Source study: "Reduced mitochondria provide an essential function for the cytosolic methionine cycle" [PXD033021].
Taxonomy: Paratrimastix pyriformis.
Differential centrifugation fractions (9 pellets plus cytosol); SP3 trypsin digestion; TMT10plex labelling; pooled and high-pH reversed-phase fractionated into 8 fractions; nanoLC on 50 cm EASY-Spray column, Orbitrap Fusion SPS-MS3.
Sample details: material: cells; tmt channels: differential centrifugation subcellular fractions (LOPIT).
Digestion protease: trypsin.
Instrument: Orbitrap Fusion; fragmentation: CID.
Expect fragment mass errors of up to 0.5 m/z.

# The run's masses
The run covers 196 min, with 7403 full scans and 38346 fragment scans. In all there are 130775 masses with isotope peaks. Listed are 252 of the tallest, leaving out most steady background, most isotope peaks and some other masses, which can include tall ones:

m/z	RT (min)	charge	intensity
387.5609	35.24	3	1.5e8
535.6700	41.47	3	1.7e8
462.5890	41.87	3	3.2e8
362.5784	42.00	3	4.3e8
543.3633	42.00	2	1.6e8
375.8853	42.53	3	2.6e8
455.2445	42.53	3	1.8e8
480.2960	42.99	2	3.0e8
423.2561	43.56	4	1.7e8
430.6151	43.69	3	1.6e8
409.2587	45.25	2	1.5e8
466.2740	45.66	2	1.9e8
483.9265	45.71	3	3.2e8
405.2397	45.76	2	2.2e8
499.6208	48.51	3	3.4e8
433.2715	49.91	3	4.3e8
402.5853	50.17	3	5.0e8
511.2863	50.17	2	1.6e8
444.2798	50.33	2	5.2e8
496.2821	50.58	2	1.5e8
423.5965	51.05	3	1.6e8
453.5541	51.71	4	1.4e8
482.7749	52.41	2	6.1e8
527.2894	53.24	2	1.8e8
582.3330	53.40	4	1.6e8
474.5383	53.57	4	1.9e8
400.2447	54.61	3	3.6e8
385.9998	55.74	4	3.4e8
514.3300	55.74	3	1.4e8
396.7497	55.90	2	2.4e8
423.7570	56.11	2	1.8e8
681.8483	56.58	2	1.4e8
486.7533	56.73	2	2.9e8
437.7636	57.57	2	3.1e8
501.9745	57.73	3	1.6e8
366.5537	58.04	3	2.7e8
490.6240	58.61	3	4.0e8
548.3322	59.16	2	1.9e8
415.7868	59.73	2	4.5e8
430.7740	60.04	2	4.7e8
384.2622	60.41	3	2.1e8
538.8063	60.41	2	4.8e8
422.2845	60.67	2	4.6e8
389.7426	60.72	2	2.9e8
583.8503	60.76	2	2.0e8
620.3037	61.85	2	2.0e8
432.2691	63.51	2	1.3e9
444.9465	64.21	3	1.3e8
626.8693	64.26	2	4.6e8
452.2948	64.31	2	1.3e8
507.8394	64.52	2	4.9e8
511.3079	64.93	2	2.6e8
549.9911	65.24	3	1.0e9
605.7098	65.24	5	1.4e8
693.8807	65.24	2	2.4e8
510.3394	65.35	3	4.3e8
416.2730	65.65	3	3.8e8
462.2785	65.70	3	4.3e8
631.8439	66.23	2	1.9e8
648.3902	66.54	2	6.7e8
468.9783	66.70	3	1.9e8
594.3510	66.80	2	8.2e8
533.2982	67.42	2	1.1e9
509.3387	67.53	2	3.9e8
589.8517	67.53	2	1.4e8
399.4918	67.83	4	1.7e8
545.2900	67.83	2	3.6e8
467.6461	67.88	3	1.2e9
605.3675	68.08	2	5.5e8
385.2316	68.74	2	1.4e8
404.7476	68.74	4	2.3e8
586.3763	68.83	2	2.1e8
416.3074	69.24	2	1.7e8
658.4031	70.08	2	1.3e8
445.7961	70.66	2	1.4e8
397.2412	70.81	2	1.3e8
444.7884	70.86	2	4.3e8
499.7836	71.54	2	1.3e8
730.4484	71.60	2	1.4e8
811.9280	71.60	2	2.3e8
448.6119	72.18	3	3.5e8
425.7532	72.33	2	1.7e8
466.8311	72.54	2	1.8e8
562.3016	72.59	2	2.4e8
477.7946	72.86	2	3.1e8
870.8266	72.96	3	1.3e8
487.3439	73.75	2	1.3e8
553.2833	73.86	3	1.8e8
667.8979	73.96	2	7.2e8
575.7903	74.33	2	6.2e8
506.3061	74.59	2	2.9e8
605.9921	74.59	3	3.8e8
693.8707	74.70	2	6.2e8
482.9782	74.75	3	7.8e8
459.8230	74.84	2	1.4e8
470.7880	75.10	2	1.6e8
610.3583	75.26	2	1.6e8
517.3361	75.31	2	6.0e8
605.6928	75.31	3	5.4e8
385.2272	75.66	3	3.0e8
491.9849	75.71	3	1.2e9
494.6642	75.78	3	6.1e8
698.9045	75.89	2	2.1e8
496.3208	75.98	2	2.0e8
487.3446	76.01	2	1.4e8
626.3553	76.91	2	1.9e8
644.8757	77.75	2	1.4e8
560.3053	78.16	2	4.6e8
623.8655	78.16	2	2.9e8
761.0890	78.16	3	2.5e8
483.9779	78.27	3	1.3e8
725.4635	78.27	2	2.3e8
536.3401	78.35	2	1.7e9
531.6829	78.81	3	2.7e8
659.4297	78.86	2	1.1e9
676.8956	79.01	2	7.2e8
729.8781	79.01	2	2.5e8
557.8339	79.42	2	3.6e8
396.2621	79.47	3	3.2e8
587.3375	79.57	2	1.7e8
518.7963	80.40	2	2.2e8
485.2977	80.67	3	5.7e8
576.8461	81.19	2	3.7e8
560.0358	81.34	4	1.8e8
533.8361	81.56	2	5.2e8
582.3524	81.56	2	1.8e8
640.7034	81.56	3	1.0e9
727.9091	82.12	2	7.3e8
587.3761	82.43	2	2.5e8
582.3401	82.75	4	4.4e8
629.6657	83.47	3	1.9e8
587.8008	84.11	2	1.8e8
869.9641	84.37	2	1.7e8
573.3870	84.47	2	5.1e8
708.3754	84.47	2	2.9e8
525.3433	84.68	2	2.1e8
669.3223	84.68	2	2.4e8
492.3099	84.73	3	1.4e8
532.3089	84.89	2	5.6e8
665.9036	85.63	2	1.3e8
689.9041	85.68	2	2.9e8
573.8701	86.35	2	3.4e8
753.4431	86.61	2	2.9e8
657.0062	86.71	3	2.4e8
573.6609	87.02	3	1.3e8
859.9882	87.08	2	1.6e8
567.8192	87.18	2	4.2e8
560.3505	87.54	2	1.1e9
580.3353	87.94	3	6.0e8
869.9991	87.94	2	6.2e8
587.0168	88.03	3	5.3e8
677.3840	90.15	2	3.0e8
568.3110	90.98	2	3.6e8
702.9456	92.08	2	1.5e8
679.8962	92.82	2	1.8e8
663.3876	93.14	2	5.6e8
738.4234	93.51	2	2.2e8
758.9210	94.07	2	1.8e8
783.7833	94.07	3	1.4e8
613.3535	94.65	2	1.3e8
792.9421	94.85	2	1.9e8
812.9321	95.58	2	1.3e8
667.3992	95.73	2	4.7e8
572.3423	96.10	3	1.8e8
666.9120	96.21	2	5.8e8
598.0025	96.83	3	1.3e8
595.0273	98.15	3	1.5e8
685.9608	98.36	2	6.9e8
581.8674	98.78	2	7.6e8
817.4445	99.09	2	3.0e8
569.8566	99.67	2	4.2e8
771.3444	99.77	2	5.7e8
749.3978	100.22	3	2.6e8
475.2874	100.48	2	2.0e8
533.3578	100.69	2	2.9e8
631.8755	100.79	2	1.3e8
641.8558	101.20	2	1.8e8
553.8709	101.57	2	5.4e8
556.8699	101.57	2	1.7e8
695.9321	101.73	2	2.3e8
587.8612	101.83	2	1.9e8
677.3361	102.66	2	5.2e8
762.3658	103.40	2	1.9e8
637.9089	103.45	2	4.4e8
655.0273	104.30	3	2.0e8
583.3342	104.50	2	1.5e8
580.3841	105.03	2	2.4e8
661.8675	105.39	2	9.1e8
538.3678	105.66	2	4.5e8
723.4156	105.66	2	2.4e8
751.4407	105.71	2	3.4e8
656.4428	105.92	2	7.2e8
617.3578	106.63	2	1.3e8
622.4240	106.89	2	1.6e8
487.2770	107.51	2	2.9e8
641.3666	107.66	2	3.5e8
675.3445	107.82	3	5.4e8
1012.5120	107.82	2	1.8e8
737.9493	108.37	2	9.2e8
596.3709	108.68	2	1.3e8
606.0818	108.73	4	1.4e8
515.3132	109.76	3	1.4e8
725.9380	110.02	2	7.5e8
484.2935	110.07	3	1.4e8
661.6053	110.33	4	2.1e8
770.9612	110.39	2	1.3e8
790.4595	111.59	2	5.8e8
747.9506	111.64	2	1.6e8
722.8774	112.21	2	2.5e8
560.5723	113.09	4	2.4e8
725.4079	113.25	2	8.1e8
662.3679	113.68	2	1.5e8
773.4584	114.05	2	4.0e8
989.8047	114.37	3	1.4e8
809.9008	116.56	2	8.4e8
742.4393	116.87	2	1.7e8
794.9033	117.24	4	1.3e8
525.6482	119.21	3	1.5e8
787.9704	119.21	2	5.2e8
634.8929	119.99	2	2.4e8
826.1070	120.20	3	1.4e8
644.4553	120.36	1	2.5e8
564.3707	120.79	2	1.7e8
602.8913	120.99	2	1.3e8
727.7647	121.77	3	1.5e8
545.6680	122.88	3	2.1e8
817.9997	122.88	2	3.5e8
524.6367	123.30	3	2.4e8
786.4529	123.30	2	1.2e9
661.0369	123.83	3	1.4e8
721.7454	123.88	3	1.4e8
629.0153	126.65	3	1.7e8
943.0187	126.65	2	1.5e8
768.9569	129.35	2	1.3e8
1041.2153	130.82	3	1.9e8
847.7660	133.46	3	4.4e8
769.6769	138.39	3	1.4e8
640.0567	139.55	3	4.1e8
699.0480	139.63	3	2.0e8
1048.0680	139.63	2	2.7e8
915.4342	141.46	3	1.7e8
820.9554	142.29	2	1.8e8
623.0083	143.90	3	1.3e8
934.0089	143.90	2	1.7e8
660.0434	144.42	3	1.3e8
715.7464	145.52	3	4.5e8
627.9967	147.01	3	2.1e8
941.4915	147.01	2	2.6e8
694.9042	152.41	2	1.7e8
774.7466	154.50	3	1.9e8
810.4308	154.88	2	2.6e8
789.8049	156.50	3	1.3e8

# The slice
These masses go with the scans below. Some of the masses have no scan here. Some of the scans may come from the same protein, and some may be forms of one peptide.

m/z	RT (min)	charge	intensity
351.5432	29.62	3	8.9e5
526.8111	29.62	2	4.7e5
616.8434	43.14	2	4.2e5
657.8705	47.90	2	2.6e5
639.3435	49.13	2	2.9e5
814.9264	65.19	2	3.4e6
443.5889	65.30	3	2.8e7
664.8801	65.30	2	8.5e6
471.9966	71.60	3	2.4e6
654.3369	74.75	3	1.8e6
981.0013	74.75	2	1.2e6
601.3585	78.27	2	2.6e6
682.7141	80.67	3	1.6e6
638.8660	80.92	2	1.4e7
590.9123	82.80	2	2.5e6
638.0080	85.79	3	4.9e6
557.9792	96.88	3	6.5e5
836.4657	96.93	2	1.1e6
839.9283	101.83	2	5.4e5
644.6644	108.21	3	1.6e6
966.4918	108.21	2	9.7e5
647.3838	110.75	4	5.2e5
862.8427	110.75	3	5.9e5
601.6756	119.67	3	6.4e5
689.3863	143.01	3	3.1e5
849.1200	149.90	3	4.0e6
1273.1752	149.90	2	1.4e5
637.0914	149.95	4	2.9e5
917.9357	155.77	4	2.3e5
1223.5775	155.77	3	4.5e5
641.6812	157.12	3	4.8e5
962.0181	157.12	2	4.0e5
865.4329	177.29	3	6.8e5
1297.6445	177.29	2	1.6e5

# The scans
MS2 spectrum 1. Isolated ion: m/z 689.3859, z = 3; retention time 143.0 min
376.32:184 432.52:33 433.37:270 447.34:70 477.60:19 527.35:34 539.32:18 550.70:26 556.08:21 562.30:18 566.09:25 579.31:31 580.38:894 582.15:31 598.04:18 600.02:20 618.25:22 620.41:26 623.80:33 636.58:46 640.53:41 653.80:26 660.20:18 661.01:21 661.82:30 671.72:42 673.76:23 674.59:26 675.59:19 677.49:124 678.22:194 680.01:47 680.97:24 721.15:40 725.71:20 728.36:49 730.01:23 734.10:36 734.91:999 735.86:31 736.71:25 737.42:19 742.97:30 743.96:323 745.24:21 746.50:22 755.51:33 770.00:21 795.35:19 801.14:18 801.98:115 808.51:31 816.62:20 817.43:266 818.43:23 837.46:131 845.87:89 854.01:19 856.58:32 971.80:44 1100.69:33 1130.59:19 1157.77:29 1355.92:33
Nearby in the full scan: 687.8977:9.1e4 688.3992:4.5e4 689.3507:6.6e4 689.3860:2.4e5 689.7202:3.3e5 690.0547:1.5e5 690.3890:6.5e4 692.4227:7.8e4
Peak assignments: y(1)+ = 376.32, y(2)+ = 433.37, y(3)+ = 580.38, b(3)+ = 527.35, b(4)+ = 640.53, b(5)+ = 755.51, b(6)+ = 856.58, b(8)+ = 1100.69, b(9)+ = 1157.77, b(12)++ = 743.96, b(13)++ = 817.43, b(14)++ = 845.87, b(11)-H2O++ = 678.22, b(12)-H2O++ = 734.91, b(13)-H2O++ = 808.51
Sequence: (tmt)-ALLLDTDEGDTIFGK(tmt) (99%)

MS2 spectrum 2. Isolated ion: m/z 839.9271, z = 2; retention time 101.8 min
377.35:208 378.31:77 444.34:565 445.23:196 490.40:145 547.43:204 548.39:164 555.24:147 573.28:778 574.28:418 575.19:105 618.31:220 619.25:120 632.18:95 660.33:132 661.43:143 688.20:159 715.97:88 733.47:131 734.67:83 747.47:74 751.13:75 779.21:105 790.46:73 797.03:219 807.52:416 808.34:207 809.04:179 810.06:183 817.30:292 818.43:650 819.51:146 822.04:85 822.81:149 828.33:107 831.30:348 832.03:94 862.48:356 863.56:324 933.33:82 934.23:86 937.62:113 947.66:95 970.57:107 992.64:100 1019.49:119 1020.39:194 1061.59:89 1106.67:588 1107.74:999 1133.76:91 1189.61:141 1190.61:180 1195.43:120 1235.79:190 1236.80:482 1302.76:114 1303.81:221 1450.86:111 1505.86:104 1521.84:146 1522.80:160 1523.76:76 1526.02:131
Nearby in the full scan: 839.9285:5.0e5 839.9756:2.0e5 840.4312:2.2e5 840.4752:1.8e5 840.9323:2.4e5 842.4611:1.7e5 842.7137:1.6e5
Peak assignments: y(4)+ = 444.34, y(5)+ = 573.28, y(6)+ = 688.20, y(7)+ = 817.30, y(9)+ = 1019.49, y(11)+ = 1189.61, y(12)+ = 1302.76, b(1)+ = 377.35, b(2)+ = 490.40, b(3)+ = 547.43, b(4)+ = 660.33, b(5)+ = 747.47, b(6)+ = 862.48, b(8)+ = 1106.67, b(9)+ = 1235.79, precursor-H2O++ = 831.30, y(4)+ 13C = 445.23
Sequence: (tmt)-FLGISDEDEPTAR (99%)

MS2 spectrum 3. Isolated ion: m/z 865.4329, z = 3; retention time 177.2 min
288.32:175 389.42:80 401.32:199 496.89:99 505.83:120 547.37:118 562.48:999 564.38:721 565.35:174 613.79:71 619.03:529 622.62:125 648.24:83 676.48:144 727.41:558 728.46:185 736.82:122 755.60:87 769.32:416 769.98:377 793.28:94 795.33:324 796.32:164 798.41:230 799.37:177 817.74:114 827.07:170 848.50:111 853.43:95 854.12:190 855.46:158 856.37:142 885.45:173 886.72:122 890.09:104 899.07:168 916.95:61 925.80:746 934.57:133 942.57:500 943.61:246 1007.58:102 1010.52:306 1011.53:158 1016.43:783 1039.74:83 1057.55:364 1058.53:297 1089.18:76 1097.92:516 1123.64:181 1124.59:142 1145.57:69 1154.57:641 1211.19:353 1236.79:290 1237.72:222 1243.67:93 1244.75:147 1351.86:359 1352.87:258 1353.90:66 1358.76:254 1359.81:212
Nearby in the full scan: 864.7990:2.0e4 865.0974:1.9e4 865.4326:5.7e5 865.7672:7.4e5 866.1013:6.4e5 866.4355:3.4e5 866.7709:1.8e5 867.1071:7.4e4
Peak assignments: y(2)+ = 288.32, y(3)+ = 401.32, y(4)+ = 564.38, y(5)+ = 727.41, y(6)+ = 798.41, y(7)+ = 885.45, y(8)+ = 942.57, y(9)+ = 1057.55, y(10)+ = 1243.67, y(10)++ = 622.62, y(11)+ = 1358.76, y(12)++ = 736.82, y(13)++ = 793.28, y(18)++ = 1089.18, b(4)+ = 648.24, b(5)+ = 795.33, b(7)+ = 1010.52, b(8)+ = 1123.64, b(8)++ = 562.48, b(9)+ = 1236.79, b(9)++ = 619.03, b(10)++ = 676.48, b(11)++ = 769.32, b(12)++ = 827.07, b(13)++ = 855.46, b(14)++ = 899.07, b(15)++ = 934.57, b(16)++ = 1016.43, b(17)++ = 1097.92, b(14)-H2O++ = 890.09, b(3)+ or y(4)-NH3+ = 547.37, y(4)+ 13C = 565.35, y(5)+ 13C = 728.46, b(5)+ 13C = 796.32, y(8)+ 13C = 943.61, b(7)+ 13C = 1011.53, y(9)+ 13C = 1058.53, b(8)+ 13C = 1124.59, b(9)+ 13C = 1237.72, y(11)+ 13C = 1359.81
Sequence: (tmt)-GMETFSQLLDWDGSAYYILR (99%)

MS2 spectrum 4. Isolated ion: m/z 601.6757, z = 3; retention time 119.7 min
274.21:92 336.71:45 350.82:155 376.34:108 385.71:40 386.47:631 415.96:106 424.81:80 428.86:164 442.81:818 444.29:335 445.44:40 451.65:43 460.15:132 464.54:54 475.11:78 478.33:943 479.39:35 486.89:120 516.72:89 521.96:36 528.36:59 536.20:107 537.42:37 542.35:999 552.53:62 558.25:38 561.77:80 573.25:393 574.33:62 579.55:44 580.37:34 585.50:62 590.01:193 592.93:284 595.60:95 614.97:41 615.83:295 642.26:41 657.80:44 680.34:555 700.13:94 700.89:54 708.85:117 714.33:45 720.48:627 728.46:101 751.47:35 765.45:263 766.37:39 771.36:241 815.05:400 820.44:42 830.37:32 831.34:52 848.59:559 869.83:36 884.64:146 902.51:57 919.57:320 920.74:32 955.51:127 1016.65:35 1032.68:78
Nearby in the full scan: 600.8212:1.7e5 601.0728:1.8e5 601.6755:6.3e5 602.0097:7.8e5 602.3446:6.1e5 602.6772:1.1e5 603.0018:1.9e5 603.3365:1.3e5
Peak assignments: y(2)+ = 274.21, y(4)+ = 444.29, y(5)+ = 573.25, y(6)+ = 720.48, y(7)+ = 848.59, y(7)++ = 424.81, y(8)+ = 919.57, y(8)++ = 460.15, y(9)+ = 1032.68, y(9)++ = 516.72, y(10)++ = 552.53, b(4)++ = 350.82, b(5)+ = 771.36, b(5)++ = 386.47, b(6)+ = 884.64, b(6)++ = 442.81, b(7)+ = 955.51, b(7)++ = 478.33, b(8)++ = 542.35, b(9)++ = 615.83, b(10)++ = 680.34, b(11)++ = 708.85, b(12)++ = 765.45, b(13)++ = 815.05, y(7)-H2O++ = 415.96, b(11)-H2O++ or b(4)+ = 700.13, y(4)+ 13C = 445.44, y(5)+ 13C = 574.33, y(8)+ 13C = 920.74
Sequence: (tmt)-HLGYALAQFEGLVR (99%)

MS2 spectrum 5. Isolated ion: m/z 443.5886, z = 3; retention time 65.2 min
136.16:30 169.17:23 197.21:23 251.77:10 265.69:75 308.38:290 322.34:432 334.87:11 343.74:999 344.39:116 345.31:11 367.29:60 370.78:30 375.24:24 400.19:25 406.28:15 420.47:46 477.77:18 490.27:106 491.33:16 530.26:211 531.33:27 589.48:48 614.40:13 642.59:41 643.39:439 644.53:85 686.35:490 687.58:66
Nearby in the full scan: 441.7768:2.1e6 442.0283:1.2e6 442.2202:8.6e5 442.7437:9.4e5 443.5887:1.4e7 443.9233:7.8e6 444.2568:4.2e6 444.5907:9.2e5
Peak assignments: y(3)+ = 375.24, y(4)+ = 490.27, y(5)+ = 589.48, y(6)+ = 686.35, y(6)++ = 343.74, y(7)++ = 400.19, b(1)+ = 367.29, b(2)+ = 530.26, b(2)++ = 265.69, b(3)+ = 643.39, b(3)++ = 322.34, b(4)++ = 370.78, b(5)++ = 420.47, Imm-Y = 136.16, y(4)+ 13C = 491.33, b(2)+ 13C = 531.33, b(3)+ 13C = 644.53
Sequence: (tmt)-HYLPVDTVR (95%)

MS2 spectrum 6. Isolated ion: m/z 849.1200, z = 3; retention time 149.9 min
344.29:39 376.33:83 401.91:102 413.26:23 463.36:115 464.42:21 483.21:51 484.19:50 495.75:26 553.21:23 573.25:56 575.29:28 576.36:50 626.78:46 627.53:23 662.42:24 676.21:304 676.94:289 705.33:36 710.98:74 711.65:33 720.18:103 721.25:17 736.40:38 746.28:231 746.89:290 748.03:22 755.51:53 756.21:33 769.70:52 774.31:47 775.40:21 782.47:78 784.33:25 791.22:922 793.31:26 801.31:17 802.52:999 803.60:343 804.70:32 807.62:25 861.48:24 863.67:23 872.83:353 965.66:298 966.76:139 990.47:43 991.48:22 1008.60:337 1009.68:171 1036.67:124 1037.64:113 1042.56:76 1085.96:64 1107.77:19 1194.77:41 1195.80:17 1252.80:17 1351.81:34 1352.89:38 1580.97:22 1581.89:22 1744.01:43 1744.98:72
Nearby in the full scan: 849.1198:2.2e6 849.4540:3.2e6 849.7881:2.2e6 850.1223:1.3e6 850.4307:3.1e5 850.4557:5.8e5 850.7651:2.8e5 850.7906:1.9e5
Peak assignments: y(1)+ = 376.33, y(2)+ = 463.36, y(3)+ = 576.36, y(5)+ = 802.52, y(5)++ = 401.91, y(6)+ = 965.66, y(7)+ = 1036.67, y(8)+ = 1107.77, y(9)+ = 1194.77, y(12)++ = 769.70, b(3)+ = 575.29, b(6)+ = 861.48, b(7)+ = 1008.60, b(9)+ = 1252.80, b(10)+ = 1351.81, b(10)++ = 676.21, b(11)++ = 720.18, b(12)++ = 755.51, b(13)+ = 1580.97, b(13)++ = 791.22, b(14)+ = 1744.01, b(14)++ = 872.83, b(7)-H2O+ = 990.47, b(11)-H2O++ = 710.98, b(14)-H2O++ = 863.67, y(2)+ 13C = 464.42, y(5)+ 13C = 803.60, y(6)+ 13C = 966.76, b(7)+ 13C = 1009.68, y(9)+ 13C = 1195.80, b(13)+ 13C = 1581.89
Sequence: (tmt)-MVDAQSFPFVSAAYPELSK(tmt) (99%)

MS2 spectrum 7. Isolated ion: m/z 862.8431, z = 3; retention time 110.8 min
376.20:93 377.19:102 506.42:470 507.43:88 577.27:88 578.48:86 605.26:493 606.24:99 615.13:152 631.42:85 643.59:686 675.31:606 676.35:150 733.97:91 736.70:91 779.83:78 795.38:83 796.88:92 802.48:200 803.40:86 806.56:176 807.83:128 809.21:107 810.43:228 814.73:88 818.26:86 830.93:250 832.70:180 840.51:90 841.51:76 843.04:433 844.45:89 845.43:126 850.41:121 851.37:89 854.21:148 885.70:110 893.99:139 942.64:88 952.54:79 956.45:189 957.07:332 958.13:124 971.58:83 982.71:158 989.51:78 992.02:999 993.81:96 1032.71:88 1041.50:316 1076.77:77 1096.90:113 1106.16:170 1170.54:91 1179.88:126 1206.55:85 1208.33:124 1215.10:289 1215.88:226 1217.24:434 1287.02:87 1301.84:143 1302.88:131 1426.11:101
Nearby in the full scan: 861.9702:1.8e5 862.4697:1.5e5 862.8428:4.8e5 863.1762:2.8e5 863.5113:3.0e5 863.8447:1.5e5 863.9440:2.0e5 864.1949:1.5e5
Peak assignments: y(1)+ = 376.20, y(4)+ = 675.31, y(5)+ = 1032.71, y(7)++ = 615.13, y(8)++ = 643.59, y(10)++ = 736.70, y(11)++ = 779.83, y(14)++ = 893.99, y(16)++ = 992.02, y(17)++ = 1041.50, b(1)+ = 377.19, b(2)+ = 506.42, b(3)+ = 605.26, b(7)+ = 971.58, b(11)+ = 1301.84, b(15)++ = 956.45, b(6)-H2O+ = 840.51, a(3)+ or y(13)+++ = 577.27, b(2)+ 13C = 507.43, b(3)+ 13C = 606.24, y(4)+ 13C = 676.35, b(11)+ 13C = 1302.88
Sequence: (tmt)-FEVPVGLGSGEGPVK(tmt)PTTK(tmt) (99%)

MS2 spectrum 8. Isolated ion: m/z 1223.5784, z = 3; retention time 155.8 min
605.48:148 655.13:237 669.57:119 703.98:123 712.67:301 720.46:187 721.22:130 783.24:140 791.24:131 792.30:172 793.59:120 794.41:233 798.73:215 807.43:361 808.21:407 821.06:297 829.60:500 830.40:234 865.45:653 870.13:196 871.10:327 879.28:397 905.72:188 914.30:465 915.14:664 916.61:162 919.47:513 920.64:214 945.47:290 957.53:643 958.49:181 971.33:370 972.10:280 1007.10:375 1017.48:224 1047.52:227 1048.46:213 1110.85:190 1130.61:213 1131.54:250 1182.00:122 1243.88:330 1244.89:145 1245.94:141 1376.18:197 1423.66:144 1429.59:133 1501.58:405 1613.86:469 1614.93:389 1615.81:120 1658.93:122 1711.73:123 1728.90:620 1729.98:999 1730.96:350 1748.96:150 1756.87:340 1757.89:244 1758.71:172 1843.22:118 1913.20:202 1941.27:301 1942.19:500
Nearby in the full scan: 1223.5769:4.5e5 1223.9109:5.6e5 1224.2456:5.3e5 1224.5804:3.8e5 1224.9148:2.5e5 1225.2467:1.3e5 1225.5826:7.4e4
Peak assignments: y(7)+ = 945.47, y(9)+ = 1130.61, y(10)+ = 1243.88, y(12)+ = 1429.59, y(14)+ = 1613.86, y(14)++ = 807.43, y(15)+ = 1728.90, b(3)+ = 605.48, b(4)+ = 720.46, b(6)+ = 919.47, b(8)+ = 1047.52, b(10)++ = 655.13, b(11)+ = 1423.66, b(13)++ = 829.60, b(14)+ = 1756.87, b(15)++ = 914.30, b(16)++ = 971.33, b(26)++ = 1501.58, b(15)-H2O++ = 905.72, b(6)+ 13C = 920.64, y(10)+ 13C = 1244.89, y(14)+ 13C = 1614.93, b(14)+ 13C = 1757.89
Sequence: (tmt)-EFVDAQGANM(ox)DYAVAIDPSGELNANYFQAFR (90%)

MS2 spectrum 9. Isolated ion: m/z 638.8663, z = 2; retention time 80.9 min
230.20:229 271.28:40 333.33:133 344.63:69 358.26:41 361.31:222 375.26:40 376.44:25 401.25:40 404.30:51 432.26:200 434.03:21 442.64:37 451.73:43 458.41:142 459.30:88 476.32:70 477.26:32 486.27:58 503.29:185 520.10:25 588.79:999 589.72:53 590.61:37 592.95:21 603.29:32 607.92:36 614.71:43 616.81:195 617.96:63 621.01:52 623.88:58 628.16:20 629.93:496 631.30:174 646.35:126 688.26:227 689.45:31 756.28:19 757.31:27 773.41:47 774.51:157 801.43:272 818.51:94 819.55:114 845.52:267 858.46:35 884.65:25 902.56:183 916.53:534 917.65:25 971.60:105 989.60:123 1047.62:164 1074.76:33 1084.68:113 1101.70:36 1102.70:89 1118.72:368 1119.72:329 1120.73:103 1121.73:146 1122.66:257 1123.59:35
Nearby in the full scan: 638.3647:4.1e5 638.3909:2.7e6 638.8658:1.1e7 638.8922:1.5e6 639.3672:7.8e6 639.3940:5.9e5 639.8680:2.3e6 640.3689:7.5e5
Peak assignments: y(3)+ = 375.26, y(4)+ = 476.32, y(6)+ = 646.35, y(7)+ = 774.51, y(8)+ = 845.52, y(9)+ = 916.53, b(1)+ = 361.31, b(2)+ = 432.26, b(3)+ = 503.29, b(4)+ = 631.30, b(5)+ = 688.26, b(6)+ = 801.43, b(7)+ = 902.56, b(8)+ = 989.60, b(9)+ = 1102.70, y(2)-NH3+ = 271.28, y(3)-NH3+ = 358.26, y(7)-H2O+ = 756.28, b(8)-H2O+ = 971.60, b(9)-H2O+ = 1084.68, a(1)+ = 333.33, a(2)+ = 404.30, a(4)+ = 603.29, precursor-H2O++ = 629.93, b(5)+ 13C = 689.45, y(9)+ 13C = 917.65
Sequence: (tmt)-MAAQGLTSLR (99%)

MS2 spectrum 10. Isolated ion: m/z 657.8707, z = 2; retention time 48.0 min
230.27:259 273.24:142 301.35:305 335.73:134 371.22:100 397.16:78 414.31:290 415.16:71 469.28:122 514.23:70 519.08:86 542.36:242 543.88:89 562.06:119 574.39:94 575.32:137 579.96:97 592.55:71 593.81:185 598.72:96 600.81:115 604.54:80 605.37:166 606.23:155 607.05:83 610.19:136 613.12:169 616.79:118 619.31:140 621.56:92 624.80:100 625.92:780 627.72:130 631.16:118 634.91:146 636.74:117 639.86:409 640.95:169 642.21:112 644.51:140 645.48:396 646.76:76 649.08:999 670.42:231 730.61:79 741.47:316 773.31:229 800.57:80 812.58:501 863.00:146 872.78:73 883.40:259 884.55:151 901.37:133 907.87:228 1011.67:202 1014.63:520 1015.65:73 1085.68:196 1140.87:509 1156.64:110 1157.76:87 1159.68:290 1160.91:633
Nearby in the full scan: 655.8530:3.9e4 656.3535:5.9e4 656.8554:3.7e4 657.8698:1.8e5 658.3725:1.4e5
Peak assignments: y(5)+ = 574.39, y(6)+ = 645.48, y(7)+ = 773.31, y(8)+ = 901.37, y(9)+ = 1014.63, b(1)+ = 301.35, b(2)+ = 414.31, b(3)+ = 542.36, b(4)+ = 670.42, b(5)+ = 741.47, b(9)+ = 1140.87, b(2)-NH3+ = 397.16, a(1)+ = 273.24, a(3)+ = 514.23, precursor-H2O++ = 649.08, b(2)+ 13C = 415.16, y(9)+ 13C = 1015.65
Sequence: (tmt)-ALQQAEAAQR (85%)

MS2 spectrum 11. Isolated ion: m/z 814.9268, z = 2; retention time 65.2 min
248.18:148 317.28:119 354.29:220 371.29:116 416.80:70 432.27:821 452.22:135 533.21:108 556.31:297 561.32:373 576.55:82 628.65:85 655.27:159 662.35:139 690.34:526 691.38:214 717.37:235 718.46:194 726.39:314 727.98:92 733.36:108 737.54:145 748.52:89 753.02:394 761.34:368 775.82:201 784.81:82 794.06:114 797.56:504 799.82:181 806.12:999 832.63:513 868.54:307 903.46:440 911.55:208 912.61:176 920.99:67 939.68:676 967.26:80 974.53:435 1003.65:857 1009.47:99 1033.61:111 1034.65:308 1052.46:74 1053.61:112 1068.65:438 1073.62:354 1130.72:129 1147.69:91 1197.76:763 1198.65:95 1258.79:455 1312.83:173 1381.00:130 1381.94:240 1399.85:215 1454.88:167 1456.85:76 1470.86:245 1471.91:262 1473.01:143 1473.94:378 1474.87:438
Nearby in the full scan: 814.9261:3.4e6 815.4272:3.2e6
Peak assignments: y(3)+ = 371.29, y(5)+ = 556.31, y(7)+ = 726.39, y(8)+ = 797.56, y(9)+ = 868.54, y(10)+ = 939.68, y(11)+ = 1068.65, y(12)+ = 1197.76, y(13)+ = 1312.83, b(1)+ = 317.28, b(2)+ = 432.27, b(3)+ = 561.32, b(4)+ = 690.34, b(5)+ = 761.34, b(6)+ = 832.63, b(7)+ = 903.46, b(8)+ = 974.53, b(9)+ = 1073.62, b(10)+ = 1130.72, b(11)+ = 1258.79, b(13)+ = 1454.88, y(3)-NH3+ = 354.29, a(3)+ = 533.21, a(4)+ = 662.35, a(5)+ = 733.36, precursor-H2O++ = 806.12, b(4)+ 13C = 691.38, y(12)+ 13C = 1198.65
Sequence: (tmt)-SDEEAAAAVGQPVR (99%)

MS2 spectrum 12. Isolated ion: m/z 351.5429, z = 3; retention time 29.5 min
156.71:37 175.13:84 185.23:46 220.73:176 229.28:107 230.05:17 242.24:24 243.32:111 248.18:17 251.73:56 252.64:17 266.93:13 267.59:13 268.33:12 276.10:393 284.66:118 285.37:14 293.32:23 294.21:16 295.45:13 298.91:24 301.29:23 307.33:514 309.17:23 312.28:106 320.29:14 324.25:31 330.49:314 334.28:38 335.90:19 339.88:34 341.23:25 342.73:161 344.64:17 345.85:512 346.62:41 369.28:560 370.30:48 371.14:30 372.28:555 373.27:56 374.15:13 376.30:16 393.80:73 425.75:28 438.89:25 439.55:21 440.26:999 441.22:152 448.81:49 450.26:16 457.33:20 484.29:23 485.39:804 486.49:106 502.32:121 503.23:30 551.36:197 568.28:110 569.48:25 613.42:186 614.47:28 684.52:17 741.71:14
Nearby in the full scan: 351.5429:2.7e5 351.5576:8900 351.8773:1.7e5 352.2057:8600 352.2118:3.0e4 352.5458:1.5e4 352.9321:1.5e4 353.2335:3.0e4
Peak assignments: y(1)+ = 175.13, y(2)+ = 312.28, y(2)++ = 156.71, y(3)+ = 369.28, y(3)++ = 185.23, y(4)+ = 440.26, y(4)++ = 220.73, y(5)+ = 568.28, y(5)++ = 284.66, y(6)++ = 341.23, b(1)+ = 301.29, b(2)+ = 372.28, b(3)+ = 485.39, b(3)++ = 243.32, b(4)+ = 613.42, b(4)++ = 307.33, b(5)++ = 342.73, a(3)+ = 457.33, precursor-H2O+++ = 345.85, y(3)+ 13C = 370.30, b(2)+ 13C = 373.27, y(4)+ 13C = 441.22, b(3)+ 13C = 486.49, y(5)+ 13C = 569.48, b(4)+ 13C = 614.47
Sequence: (tmt)-AAIQAGHR (99%)

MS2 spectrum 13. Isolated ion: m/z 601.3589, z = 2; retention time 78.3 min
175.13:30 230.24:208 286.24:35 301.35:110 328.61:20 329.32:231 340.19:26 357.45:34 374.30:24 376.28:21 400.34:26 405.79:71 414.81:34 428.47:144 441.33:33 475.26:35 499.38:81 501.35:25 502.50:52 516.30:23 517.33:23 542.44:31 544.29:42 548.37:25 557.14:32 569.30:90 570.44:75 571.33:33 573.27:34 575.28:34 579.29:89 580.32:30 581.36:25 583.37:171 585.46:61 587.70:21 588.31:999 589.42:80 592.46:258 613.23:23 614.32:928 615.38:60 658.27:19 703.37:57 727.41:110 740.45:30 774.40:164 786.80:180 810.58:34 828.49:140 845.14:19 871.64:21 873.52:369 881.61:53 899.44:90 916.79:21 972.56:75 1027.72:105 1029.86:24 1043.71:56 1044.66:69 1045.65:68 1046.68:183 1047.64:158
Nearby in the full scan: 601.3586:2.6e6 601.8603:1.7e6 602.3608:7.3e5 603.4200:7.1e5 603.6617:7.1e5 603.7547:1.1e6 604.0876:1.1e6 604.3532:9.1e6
Peak assignments: y(1)+ = 175.13, y(3)+ = 374.30, y(4)+ = 475.26, y(5)+ = 588.31, y(6)+ = 703.37, y(7)+ = 774.40, y(8)+ = 873.52, b(1)+ = 329.32, b(3)+ = 499.38, b(4)+ = 614.32, b(5)+ = 727.41, b(6)+ = 828.49, b(7)+ = 899.44, b(8)+ = 1027.72, b(6)-H2O+ = 810.58, b(7)-H2O+ = 881.61, a(1)+ = 301.35, a(2)+ = 400.34, y(8)-H2O++ or b(2)+ = 428.47, precursor-H2O++ = 592.46, y(5)+ 13C = 589.42, b(4)+ 13C = 615.38
Sequence: (tmt)-VVADLTAQR (99%)

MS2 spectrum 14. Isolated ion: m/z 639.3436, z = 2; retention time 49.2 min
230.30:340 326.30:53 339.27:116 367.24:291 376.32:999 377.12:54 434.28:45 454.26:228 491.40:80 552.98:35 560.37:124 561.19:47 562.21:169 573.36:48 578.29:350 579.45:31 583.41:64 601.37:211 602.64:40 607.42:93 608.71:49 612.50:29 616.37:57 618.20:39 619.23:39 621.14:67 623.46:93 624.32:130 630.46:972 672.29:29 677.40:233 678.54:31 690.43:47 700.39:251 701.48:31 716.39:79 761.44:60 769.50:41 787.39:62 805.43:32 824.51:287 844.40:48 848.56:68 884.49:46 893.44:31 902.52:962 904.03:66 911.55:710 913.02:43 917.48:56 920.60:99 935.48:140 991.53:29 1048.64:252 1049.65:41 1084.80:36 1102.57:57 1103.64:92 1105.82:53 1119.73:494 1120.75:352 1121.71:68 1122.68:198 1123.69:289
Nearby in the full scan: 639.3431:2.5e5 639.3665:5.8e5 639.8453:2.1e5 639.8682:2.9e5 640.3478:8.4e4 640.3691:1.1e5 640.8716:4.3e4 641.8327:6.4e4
Peak assignments: y(8)+ = 716.39, y(9)+ = 844.40, y(10)+ = 991.53, b(2)+ = 434.28, b(3)+ = 562.21, b(5)+ = 690.43, b(6)+ = 761.44, b(7)+ = 848.56, b(8)+ = 935.48, b(10)+ = 1103.64, y(3)-NH3+ = 326.30, b(4)-H2O+ = 601.37, b(5)-H2O+ = 672.29, b(8)-H2O+ = 917.48, precursor-H2O++ = 630.46
Sequence: (tmt)-GFQGAASSPAR (99%)

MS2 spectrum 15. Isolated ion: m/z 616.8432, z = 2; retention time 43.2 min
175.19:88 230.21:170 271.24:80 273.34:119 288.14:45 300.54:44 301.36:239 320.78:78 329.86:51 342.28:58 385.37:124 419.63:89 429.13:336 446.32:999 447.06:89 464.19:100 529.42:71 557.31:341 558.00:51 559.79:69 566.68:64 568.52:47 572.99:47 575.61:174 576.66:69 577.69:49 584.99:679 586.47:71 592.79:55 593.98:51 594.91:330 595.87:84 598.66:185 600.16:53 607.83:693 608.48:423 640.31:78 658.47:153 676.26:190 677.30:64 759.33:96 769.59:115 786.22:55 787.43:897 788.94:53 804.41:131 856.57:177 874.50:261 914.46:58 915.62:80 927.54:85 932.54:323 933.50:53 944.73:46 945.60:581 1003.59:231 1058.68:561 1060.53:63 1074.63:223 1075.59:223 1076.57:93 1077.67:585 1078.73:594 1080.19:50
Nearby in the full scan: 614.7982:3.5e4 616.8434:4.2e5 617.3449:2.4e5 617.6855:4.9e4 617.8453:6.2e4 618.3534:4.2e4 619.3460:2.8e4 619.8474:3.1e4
Peak assignments: y(1)+ = 175.19, y(4)+ = 446.32, y(5)+ = 575.61, y(6)+ = 676.26, y(7)+ = 804.41, y(8)+ = 932.54, b(1)+ = 301.36, b(2)+ = 429.13, b(3)+ = 557.31, b(4)+ = 658.47, b(5)+ = 787.43, b(6)+ = 874.50, b(7)+ = 945.60, b(8)+ = 1058.68, y(2)-NH3+ = 271.24, y(3)-NH3+ = 342.28, y(8)-H2O+ = 914.46, y(8)-NH3+ = 915.62, b(4)-H2O+ = 640.31, b(5)-H2O+ = 769.59, b(6)-H2O+ = 856.57, b(7)-H2O+ = 927.54, a(1)+ = 273.34, a(3)+ = 529.42, precursor-H2O++ = 607.83, y(5)+ 13C = 576.66, y(6)+ 13C = 677.30, y(8)+ 13C = 933.50
Sequence: (tmt)-AQQTESALR (99%)

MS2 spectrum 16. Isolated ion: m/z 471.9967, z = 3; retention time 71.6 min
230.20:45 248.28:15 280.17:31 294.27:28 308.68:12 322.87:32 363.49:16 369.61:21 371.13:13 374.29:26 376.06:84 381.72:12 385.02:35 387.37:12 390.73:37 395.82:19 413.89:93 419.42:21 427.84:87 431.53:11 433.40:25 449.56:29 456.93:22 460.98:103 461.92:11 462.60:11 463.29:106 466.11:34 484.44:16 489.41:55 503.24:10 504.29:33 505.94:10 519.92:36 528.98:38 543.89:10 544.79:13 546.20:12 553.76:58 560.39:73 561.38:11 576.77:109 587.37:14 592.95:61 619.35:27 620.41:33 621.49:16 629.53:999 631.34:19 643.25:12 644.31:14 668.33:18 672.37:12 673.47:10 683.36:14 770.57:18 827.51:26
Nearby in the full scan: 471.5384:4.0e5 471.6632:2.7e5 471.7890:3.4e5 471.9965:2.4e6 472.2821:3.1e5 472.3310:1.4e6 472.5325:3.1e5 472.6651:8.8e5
Peak assignments: y(1)+ = 376.06, y(2)+ = 489.41, y(3)+ = 560.39, y(6)+ = 827.51, b(1)++ = 294.27, b(2)++ = 322.87, b(4)++ = 427.84, b(5)++ = 463.29, b(6)++ = 519.92, y(3)+ 13C = 561.38
Sequence: (tmt)-K(tmt)GPIALK(tmt) (99%)

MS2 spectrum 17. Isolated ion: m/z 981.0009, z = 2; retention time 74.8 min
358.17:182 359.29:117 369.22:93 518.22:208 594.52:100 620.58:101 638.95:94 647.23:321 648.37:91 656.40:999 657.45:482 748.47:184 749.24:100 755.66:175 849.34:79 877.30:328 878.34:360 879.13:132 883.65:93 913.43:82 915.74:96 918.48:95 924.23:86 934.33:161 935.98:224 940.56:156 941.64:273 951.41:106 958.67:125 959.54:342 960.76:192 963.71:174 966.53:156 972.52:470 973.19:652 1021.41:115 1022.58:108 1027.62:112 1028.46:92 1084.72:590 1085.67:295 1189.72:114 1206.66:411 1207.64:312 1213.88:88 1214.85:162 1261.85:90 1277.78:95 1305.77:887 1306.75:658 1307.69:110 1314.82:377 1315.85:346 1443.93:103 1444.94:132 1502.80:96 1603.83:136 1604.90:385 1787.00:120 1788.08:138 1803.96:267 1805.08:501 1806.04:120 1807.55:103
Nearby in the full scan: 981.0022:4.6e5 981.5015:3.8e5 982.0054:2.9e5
Peak assignments: y(6)+ = 656.40, y(7)+ = 755.66, y(8)+ = 883.65, y(9)+ = 940.56, y(10)+ = 1027.62, y(11)+ = 1084.72, y(12)+ = 1213.88, y(13)+ = 1314.82, y(14)+ = 1443.93, y(15)+ = 1603.83, b(1)+ = 358.17, b(2)+ = 518.22, b(3)+ = 647.23, b(4)+ = 748.47, b(5)+ = 877.30, b(6)+ = 934.33, b(7)+ = 1021.41, b(9)+ = 1206.66, b(10)+ = 1305.77, b(15)+ = 1787.00, a(5)+ = 849.34, b(3)+ 13C = 648.37, y(6)+ 13C = 657.45, y(10)+ 13C = 1028.46, y(11)+ 13C = 1085.67, b(9)+ 13C = 1207.64, b(10)+ 13C = 1306.75, y(13)+ 13C = 1315.85, b(15)+ 13C = 1788.08
Sequence: (tmt)-QC(cam)ETEGSGQVPVTALR (99%)

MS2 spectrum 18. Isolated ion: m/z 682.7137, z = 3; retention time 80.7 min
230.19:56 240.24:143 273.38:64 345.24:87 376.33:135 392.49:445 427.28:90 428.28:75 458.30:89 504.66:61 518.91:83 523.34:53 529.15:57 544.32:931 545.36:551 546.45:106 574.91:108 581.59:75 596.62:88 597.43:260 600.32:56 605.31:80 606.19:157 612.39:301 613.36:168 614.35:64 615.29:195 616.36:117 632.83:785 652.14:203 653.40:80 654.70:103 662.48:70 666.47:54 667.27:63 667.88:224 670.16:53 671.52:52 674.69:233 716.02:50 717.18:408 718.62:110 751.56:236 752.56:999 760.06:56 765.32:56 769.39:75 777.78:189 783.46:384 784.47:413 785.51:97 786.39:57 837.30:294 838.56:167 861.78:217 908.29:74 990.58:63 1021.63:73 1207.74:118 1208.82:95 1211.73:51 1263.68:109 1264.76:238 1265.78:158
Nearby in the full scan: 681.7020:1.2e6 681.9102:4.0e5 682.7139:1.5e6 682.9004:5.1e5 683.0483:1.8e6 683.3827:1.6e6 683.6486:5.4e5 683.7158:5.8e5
Peak assignments: y(1)+ = 376.33, y(3)+ = 544.32, y(4)+ = 615.29, y(6)+ = 783.46, y(6)++ = 392.49, y(10)++ = 605.31, b(4)+ = 612.39, b(6)+ = 837.30, b(10)+ = 1263.68, b(8)-H2O++ = 523.34
Sequence: (tmt)-GEPVPQPEEAPAAPAK(tmt) (90%)

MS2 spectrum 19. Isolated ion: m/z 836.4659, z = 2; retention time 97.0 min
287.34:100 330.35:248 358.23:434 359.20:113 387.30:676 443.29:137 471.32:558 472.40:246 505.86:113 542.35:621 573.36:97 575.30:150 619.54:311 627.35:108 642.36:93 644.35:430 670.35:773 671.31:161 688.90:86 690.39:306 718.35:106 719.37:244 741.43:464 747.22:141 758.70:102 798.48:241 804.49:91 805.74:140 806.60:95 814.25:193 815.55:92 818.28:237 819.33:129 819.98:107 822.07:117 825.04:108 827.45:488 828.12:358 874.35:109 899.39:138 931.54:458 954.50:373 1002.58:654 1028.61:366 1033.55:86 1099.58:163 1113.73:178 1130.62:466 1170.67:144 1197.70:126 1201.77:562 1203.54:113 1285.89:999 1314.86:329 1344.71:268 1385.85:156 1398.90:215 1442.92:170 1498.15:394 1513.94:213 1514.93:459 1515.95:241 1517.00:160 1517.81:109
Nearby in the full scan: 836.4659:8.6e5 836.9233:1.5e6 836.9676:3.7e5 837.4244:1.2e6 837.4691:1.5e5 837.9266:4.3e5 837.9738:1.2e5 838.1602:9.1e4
Peak assignments: y(3)+ = 387.30, y(5)+ = 573.36, y(6)+ = 644.35, y(8)+ = 874.35, y(9)+ = 931.54, y(10)+ = 1002.58, y(11)+ = 1130.62, y(12)+ = 1201.77, y(13)+ = 1314.86, y(14)+ = 1385.85, b(1)+ = 287.34, b(2)+ = 358.23, b(3)+ = 471.32, b(4)+ = 542.35, b(5)+ = 670.35, b(6)+ = 741.43, b(7)+ = 798.48, b(9)+ = 1028.61, b(10)+ = 1099.58, b(11)+ = 1170.67, b(13)+ = 1398.90, y(6)-NH3+ = 627.35, a(2)+ = 330.35, a(3)+ = 443.29, a(5)+ = 642.36, precursor-H2O++ = 827.45, b(2)+ 13C = 359.20, b(5)+ 13C = 671.31
Sequence: (tmt)-GALAQAGTEAADIVR (99%)

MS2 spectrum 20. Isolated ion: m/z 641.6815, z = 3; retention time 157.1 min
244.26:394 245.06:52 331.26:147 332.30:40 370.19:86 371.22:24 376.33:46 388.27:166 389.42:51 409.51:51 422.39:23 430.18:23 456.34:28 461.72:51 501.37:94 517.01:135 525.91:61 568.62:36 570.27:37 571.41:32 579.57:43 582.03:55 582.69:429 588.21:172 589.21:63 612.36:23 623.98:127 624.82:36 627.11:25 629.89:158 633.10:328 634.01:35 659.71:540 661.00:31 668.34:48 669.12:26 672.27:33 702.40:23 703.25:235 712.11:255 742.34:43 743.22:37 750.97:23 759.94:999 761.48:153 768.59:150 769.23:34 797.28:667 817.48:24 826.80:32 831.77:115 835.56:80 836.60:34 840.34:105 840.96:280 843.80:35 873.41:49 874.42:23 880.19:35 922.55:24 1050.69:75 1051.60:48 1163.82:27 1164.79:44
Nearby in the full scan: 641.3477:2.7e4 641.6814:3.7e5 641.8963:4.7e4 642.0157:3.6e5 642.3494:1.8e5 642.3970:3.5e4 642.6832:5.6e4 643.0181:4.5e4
Peak assignments: y(2)+ = 244.26, y(3)+ = 331.26, y(4)+ = 388.27, y(5)+ = 501.37, y(6)+ = 588.21, b(2)+ = 456.34, b(5)+ = 835.56, b(6)+ = 922.55, b(7)+ = 1050.69, b(8)+ = 1163.82, b(8)++ = 582.69, b(9)++ = 633.10, b(11)++ = 712.11, b(12)++ = 768.59, b(13)++ = 797.28, b(14)++ = 840.96, y(4)-H2O+ = 370.19, b(9)-H2O++ = 623.98, b(10)-H2O++ = 659.71, b(11)-H2O++ = 703.25, b(14)-H2O++ = 831.77, y(4)+ 13C = 389.42, y(6)+ 13C = 589.21, b(5)+ 13C = 836.60, b(7)+ 13C = 1051.60
Sequence: (tmt)-ILDTYSQITASLGSPQ (99%)

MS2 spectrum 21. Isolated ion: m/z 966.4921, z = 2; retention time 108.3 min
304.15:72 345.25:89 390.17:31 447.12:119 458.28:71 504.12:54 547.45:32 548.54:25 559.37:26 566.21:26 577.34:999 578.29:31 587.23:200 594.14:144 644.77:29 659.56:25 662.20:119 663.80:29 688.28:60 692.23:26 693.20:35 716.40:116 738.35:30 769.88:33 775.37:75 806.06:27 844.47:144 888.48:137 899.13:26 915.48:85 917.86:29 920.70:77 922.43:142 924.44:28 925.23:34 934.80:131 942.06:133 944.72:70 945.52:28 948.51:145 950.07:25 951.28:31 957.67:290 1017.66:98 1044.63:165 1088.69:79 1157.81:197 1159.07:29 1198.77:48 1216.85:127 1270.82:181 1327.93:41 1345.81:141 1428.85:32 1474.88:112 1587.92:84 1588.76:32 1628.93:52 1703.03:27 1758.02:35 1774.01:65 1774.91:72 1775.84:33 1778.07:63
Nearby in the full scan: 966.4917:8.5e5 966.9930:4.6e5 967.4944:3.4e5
Peak assignments: y(2)+ = 304.15, y(6)+ = 662.20, y(7)+ = 775.37, y(8)+ = 888.48, y(9)+ = 1017.66, y(10)+ = 1088.69, y(11)+ = 1216.85, y(12)+ = 1345.81, y(13)+ = 1474.88, y(14)+ = 1587.92, b(1)+ = 345.25, b(2)+ = 458.28, b(4)+ = 716.40, b(5)+ = 844.47, b(6)+ = 915.48, b(7)+ = 1044.63, b(8)+ = 1157.81, b(9)+ = 1270.82, b(11)+ = 1428.85, b(13)+ = 1628.93, b(14)+ = 1758.02, y(11)-H2O+ = 1198.77, a(3)+ = 559.37, b(3)+ or y(5)-H2O+ = 587.23, precursor-H2O++ = 957.67, y(14)+ 13C = 1588.76
Sequence: (tmt)-DLEEQAELLGTAEER (99%)

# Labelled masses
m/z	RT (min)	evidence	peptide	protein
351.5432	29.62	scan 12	(tmt)-AAIQAGHR	beta-N-acetylhexosaminidase (A0ABQ8UT37)
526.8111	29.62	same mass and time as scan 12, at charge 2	(tmt)-AAIQAGHR	beta-N-acetylhexosaminidase (A0ABQ8UT37)
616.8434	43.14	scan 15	(tmt)-AQQTESALR	ubiquitinyl hydrolase 1 (A0ABQ8UD28)
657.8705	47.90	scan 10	(tmt)-ALQQAEAAQR	EamA family transporter (A0ABQ8US32)
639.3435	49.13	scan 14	(tmt)-GFQGAASSPAR	Phospholipase B-like (A0ABQ8UTF2)
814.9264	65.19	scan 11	(tmt)-SDEEAAAAVGQPVR	ubiquitinyl hydrolase 1 (A0ABQ8UD28)
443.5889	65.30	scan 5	(tmt)-HYLPVDTVR	beta-N-acetylhexosaminidase (A0ABQ8UT37)
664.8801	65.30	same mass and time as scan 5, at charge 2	(tmt)-HYLPVDTVR	beta-N-acetylhexosaminidase (A0ABQ8UT37)
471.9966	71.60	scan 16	(tmt)-K(tmt)GPIALK(tmt)	Thiol-disulfide oxidoreductase ResA (A0ABQ8UI44)
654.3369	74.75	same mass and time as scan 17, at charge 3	(tmt)-QC(cam)ETEGSGQVPVTALR	Flagellar protofilament ribbon protein rib74 (A0ABQ8UEV6)
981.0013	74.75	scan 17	(tmt)-QC(cam)ETEGSGQVPVTALR	Flagellar protofilament ribbon protein rib74 (A0ABQ8UEV6)
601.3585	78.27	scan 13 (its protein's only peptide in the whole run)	(tmt)-VVADLTAQR	Poly(A) RNA polymerase mitochondrial-like central palm domain-containing protein (A0ABQ8UF20) (rests on one peptide)
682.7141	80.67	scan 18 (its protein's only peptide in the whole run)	(tmt)-GEPVPQPEEAPAAPAK(tmt)	Ribosome biogenesis protein NSA1 (A0ABQ8UCK6) (rests on one peptide)
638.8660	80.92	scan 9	(tmt)-MAAQGLTSLR	beta-N-acetylhexosaminidase (A0ABQ8UT37)
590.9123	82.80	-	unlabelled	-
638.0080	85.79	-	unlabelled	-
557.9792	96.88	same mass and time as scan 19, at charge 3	(tmt)-GALAQAGTEAADIVR	Flagellar protofilament ribbon protein rib74 (A0ABQ8UEV6)
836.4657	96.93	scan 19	(tmt)-GALAQAGTEAADIVR	Flagellar protofilament ribbon protein rib74 (A0ABQ8UEV6)
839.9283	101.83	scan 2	(tmt)-FLGISDEDEPTAR	Thiol-disulfide oxidoreductase ResA (A0ABQ8UI44)
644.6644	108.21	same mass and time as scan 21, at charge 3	(tmt)-DLEEQAELLGTAEER	Phospholipase B-like (A0ABQ8UTF2)
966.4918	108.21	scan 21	(tmt)-DLEEQAELLGTAEER	Phospholipase B-like (A0ABQ8UTF2)
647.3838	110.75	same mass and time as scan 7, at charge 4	(tmt)-FEVPVGLGSGEGPVK(tmt)PTTK(tmt)	ubiquitinyl hydrolase 1 (A0ABQ8UD28)
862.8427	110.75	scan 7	(tmt)-FEVPVGLGSGEGPVK(tmt)PTTK(tmt)	ubiquitinyl hydrolase 1 (A0ABQ8UD28)
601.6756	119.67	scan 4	(tmt)-HLGYALAQFEGLVR	Phospholipase B-like (A0ABQ8UTF2)
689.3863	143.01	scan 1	(tmt)-ALLLDTDEGDTIFGK(tmt)	EamA family transporter (A0ABQ8US32)
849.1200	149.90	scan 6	(tmt)-MVDAQSFPFVSAAYPELSK(tmt)	beta-N-acetylhexosaminidase (A0ABQ8UT37)
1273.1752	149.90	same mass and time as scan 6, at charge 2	(tmt)-MVDAQSFPFVSAAYPELSK(tmt)	beta-N-acetylhexosaminidase (A0ABQ8UT37)
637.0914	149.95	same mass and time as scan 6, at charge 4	(tmt)-MVDAQSFPFVSAAYPELSK(tmt)	beta-N-acetylhexosaminidase (A0ABQ8UT37)
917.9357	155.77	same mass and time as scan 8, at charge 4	(tmt)-EFVDAQGANM(ox)DYAVAIDPSGELNANYFQAFR	Thiol-disulfide oxidoreductase ResA (A0ABQ8UI44)
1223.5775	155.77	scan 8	(tmt)-EFVDAQGANM(ox)DYAVAIDPSGELNANYFQAFR	Thiol-disulfide oxidoreductase ResA (A0ABQ8UI44)
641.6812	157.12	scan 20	(tmt)-ILDTYSQITASLGSPQ	beta-N-acetylhexosaminidase (A0ABQ8UT37)
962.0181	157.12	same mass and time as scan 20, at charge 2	(tmt)-ILDTYSQITASLGSPQ	beta-N-acetylhexosaminidase (A0ABQ8UT37)
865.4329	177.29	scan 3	(tmt)-GMETFSQLLDWDGSAYYILR	beta-N-acetylhexosaminidase (A0ABQ8UT37)
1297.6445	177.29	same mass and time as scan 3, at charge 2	(tmt)-GMETFSQLLDWDGSAYYILR	beta-N-acetylhexosaminidase (A0ABQ8UT37)

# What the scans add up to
- Scans 1 and 10: 2 peptides of EamA family transporter (PAPYR_3150, A0ABQ8US32). These scans cover residues 110-124 and 1744-1753 of its 3245 residues.
- Scans 2, 8 and 16: 3 peptides of Thiol-disulfide oxidoreductase ResA (PAPYR_5178, A0ABQ8UI44). These scans cover residues 23-29 and 65-108 of its 147 residues.
- Scans 3, 5, 6, 9, 12 and 20: 6 peptides of beta-N-acetylhexosaminidase (PAPYR_883, A0ABQ8UT37). These scans cover residues 447-466, 489-497, 515-533, 700-709, 779-786 and 1023-1038 of its 1038 residues.
- Scans 4, 14 and 21: 3 peptides of Phospholipase B-like (PAPYR_3285, A0ABQ8UTF2). These scans cover residues 10-24 and 204-228 of its 610 residues.
- Scans 7, 11 and 15: 3 peptides of ubiquitinyl hydrolase 1 (PAPYR_9203, A0ABQ8UD28). These scans cover residues 653-671, 1073-1086 and 1163-1171 of its 1225 residues.
- Scans 17 and 19: 2 peptides of Flagellar protofilament ribbon protein rib74 (PAPYR_6646, A0ABQ8UEV6). These scans cover residues 525-555 of its 622 residues.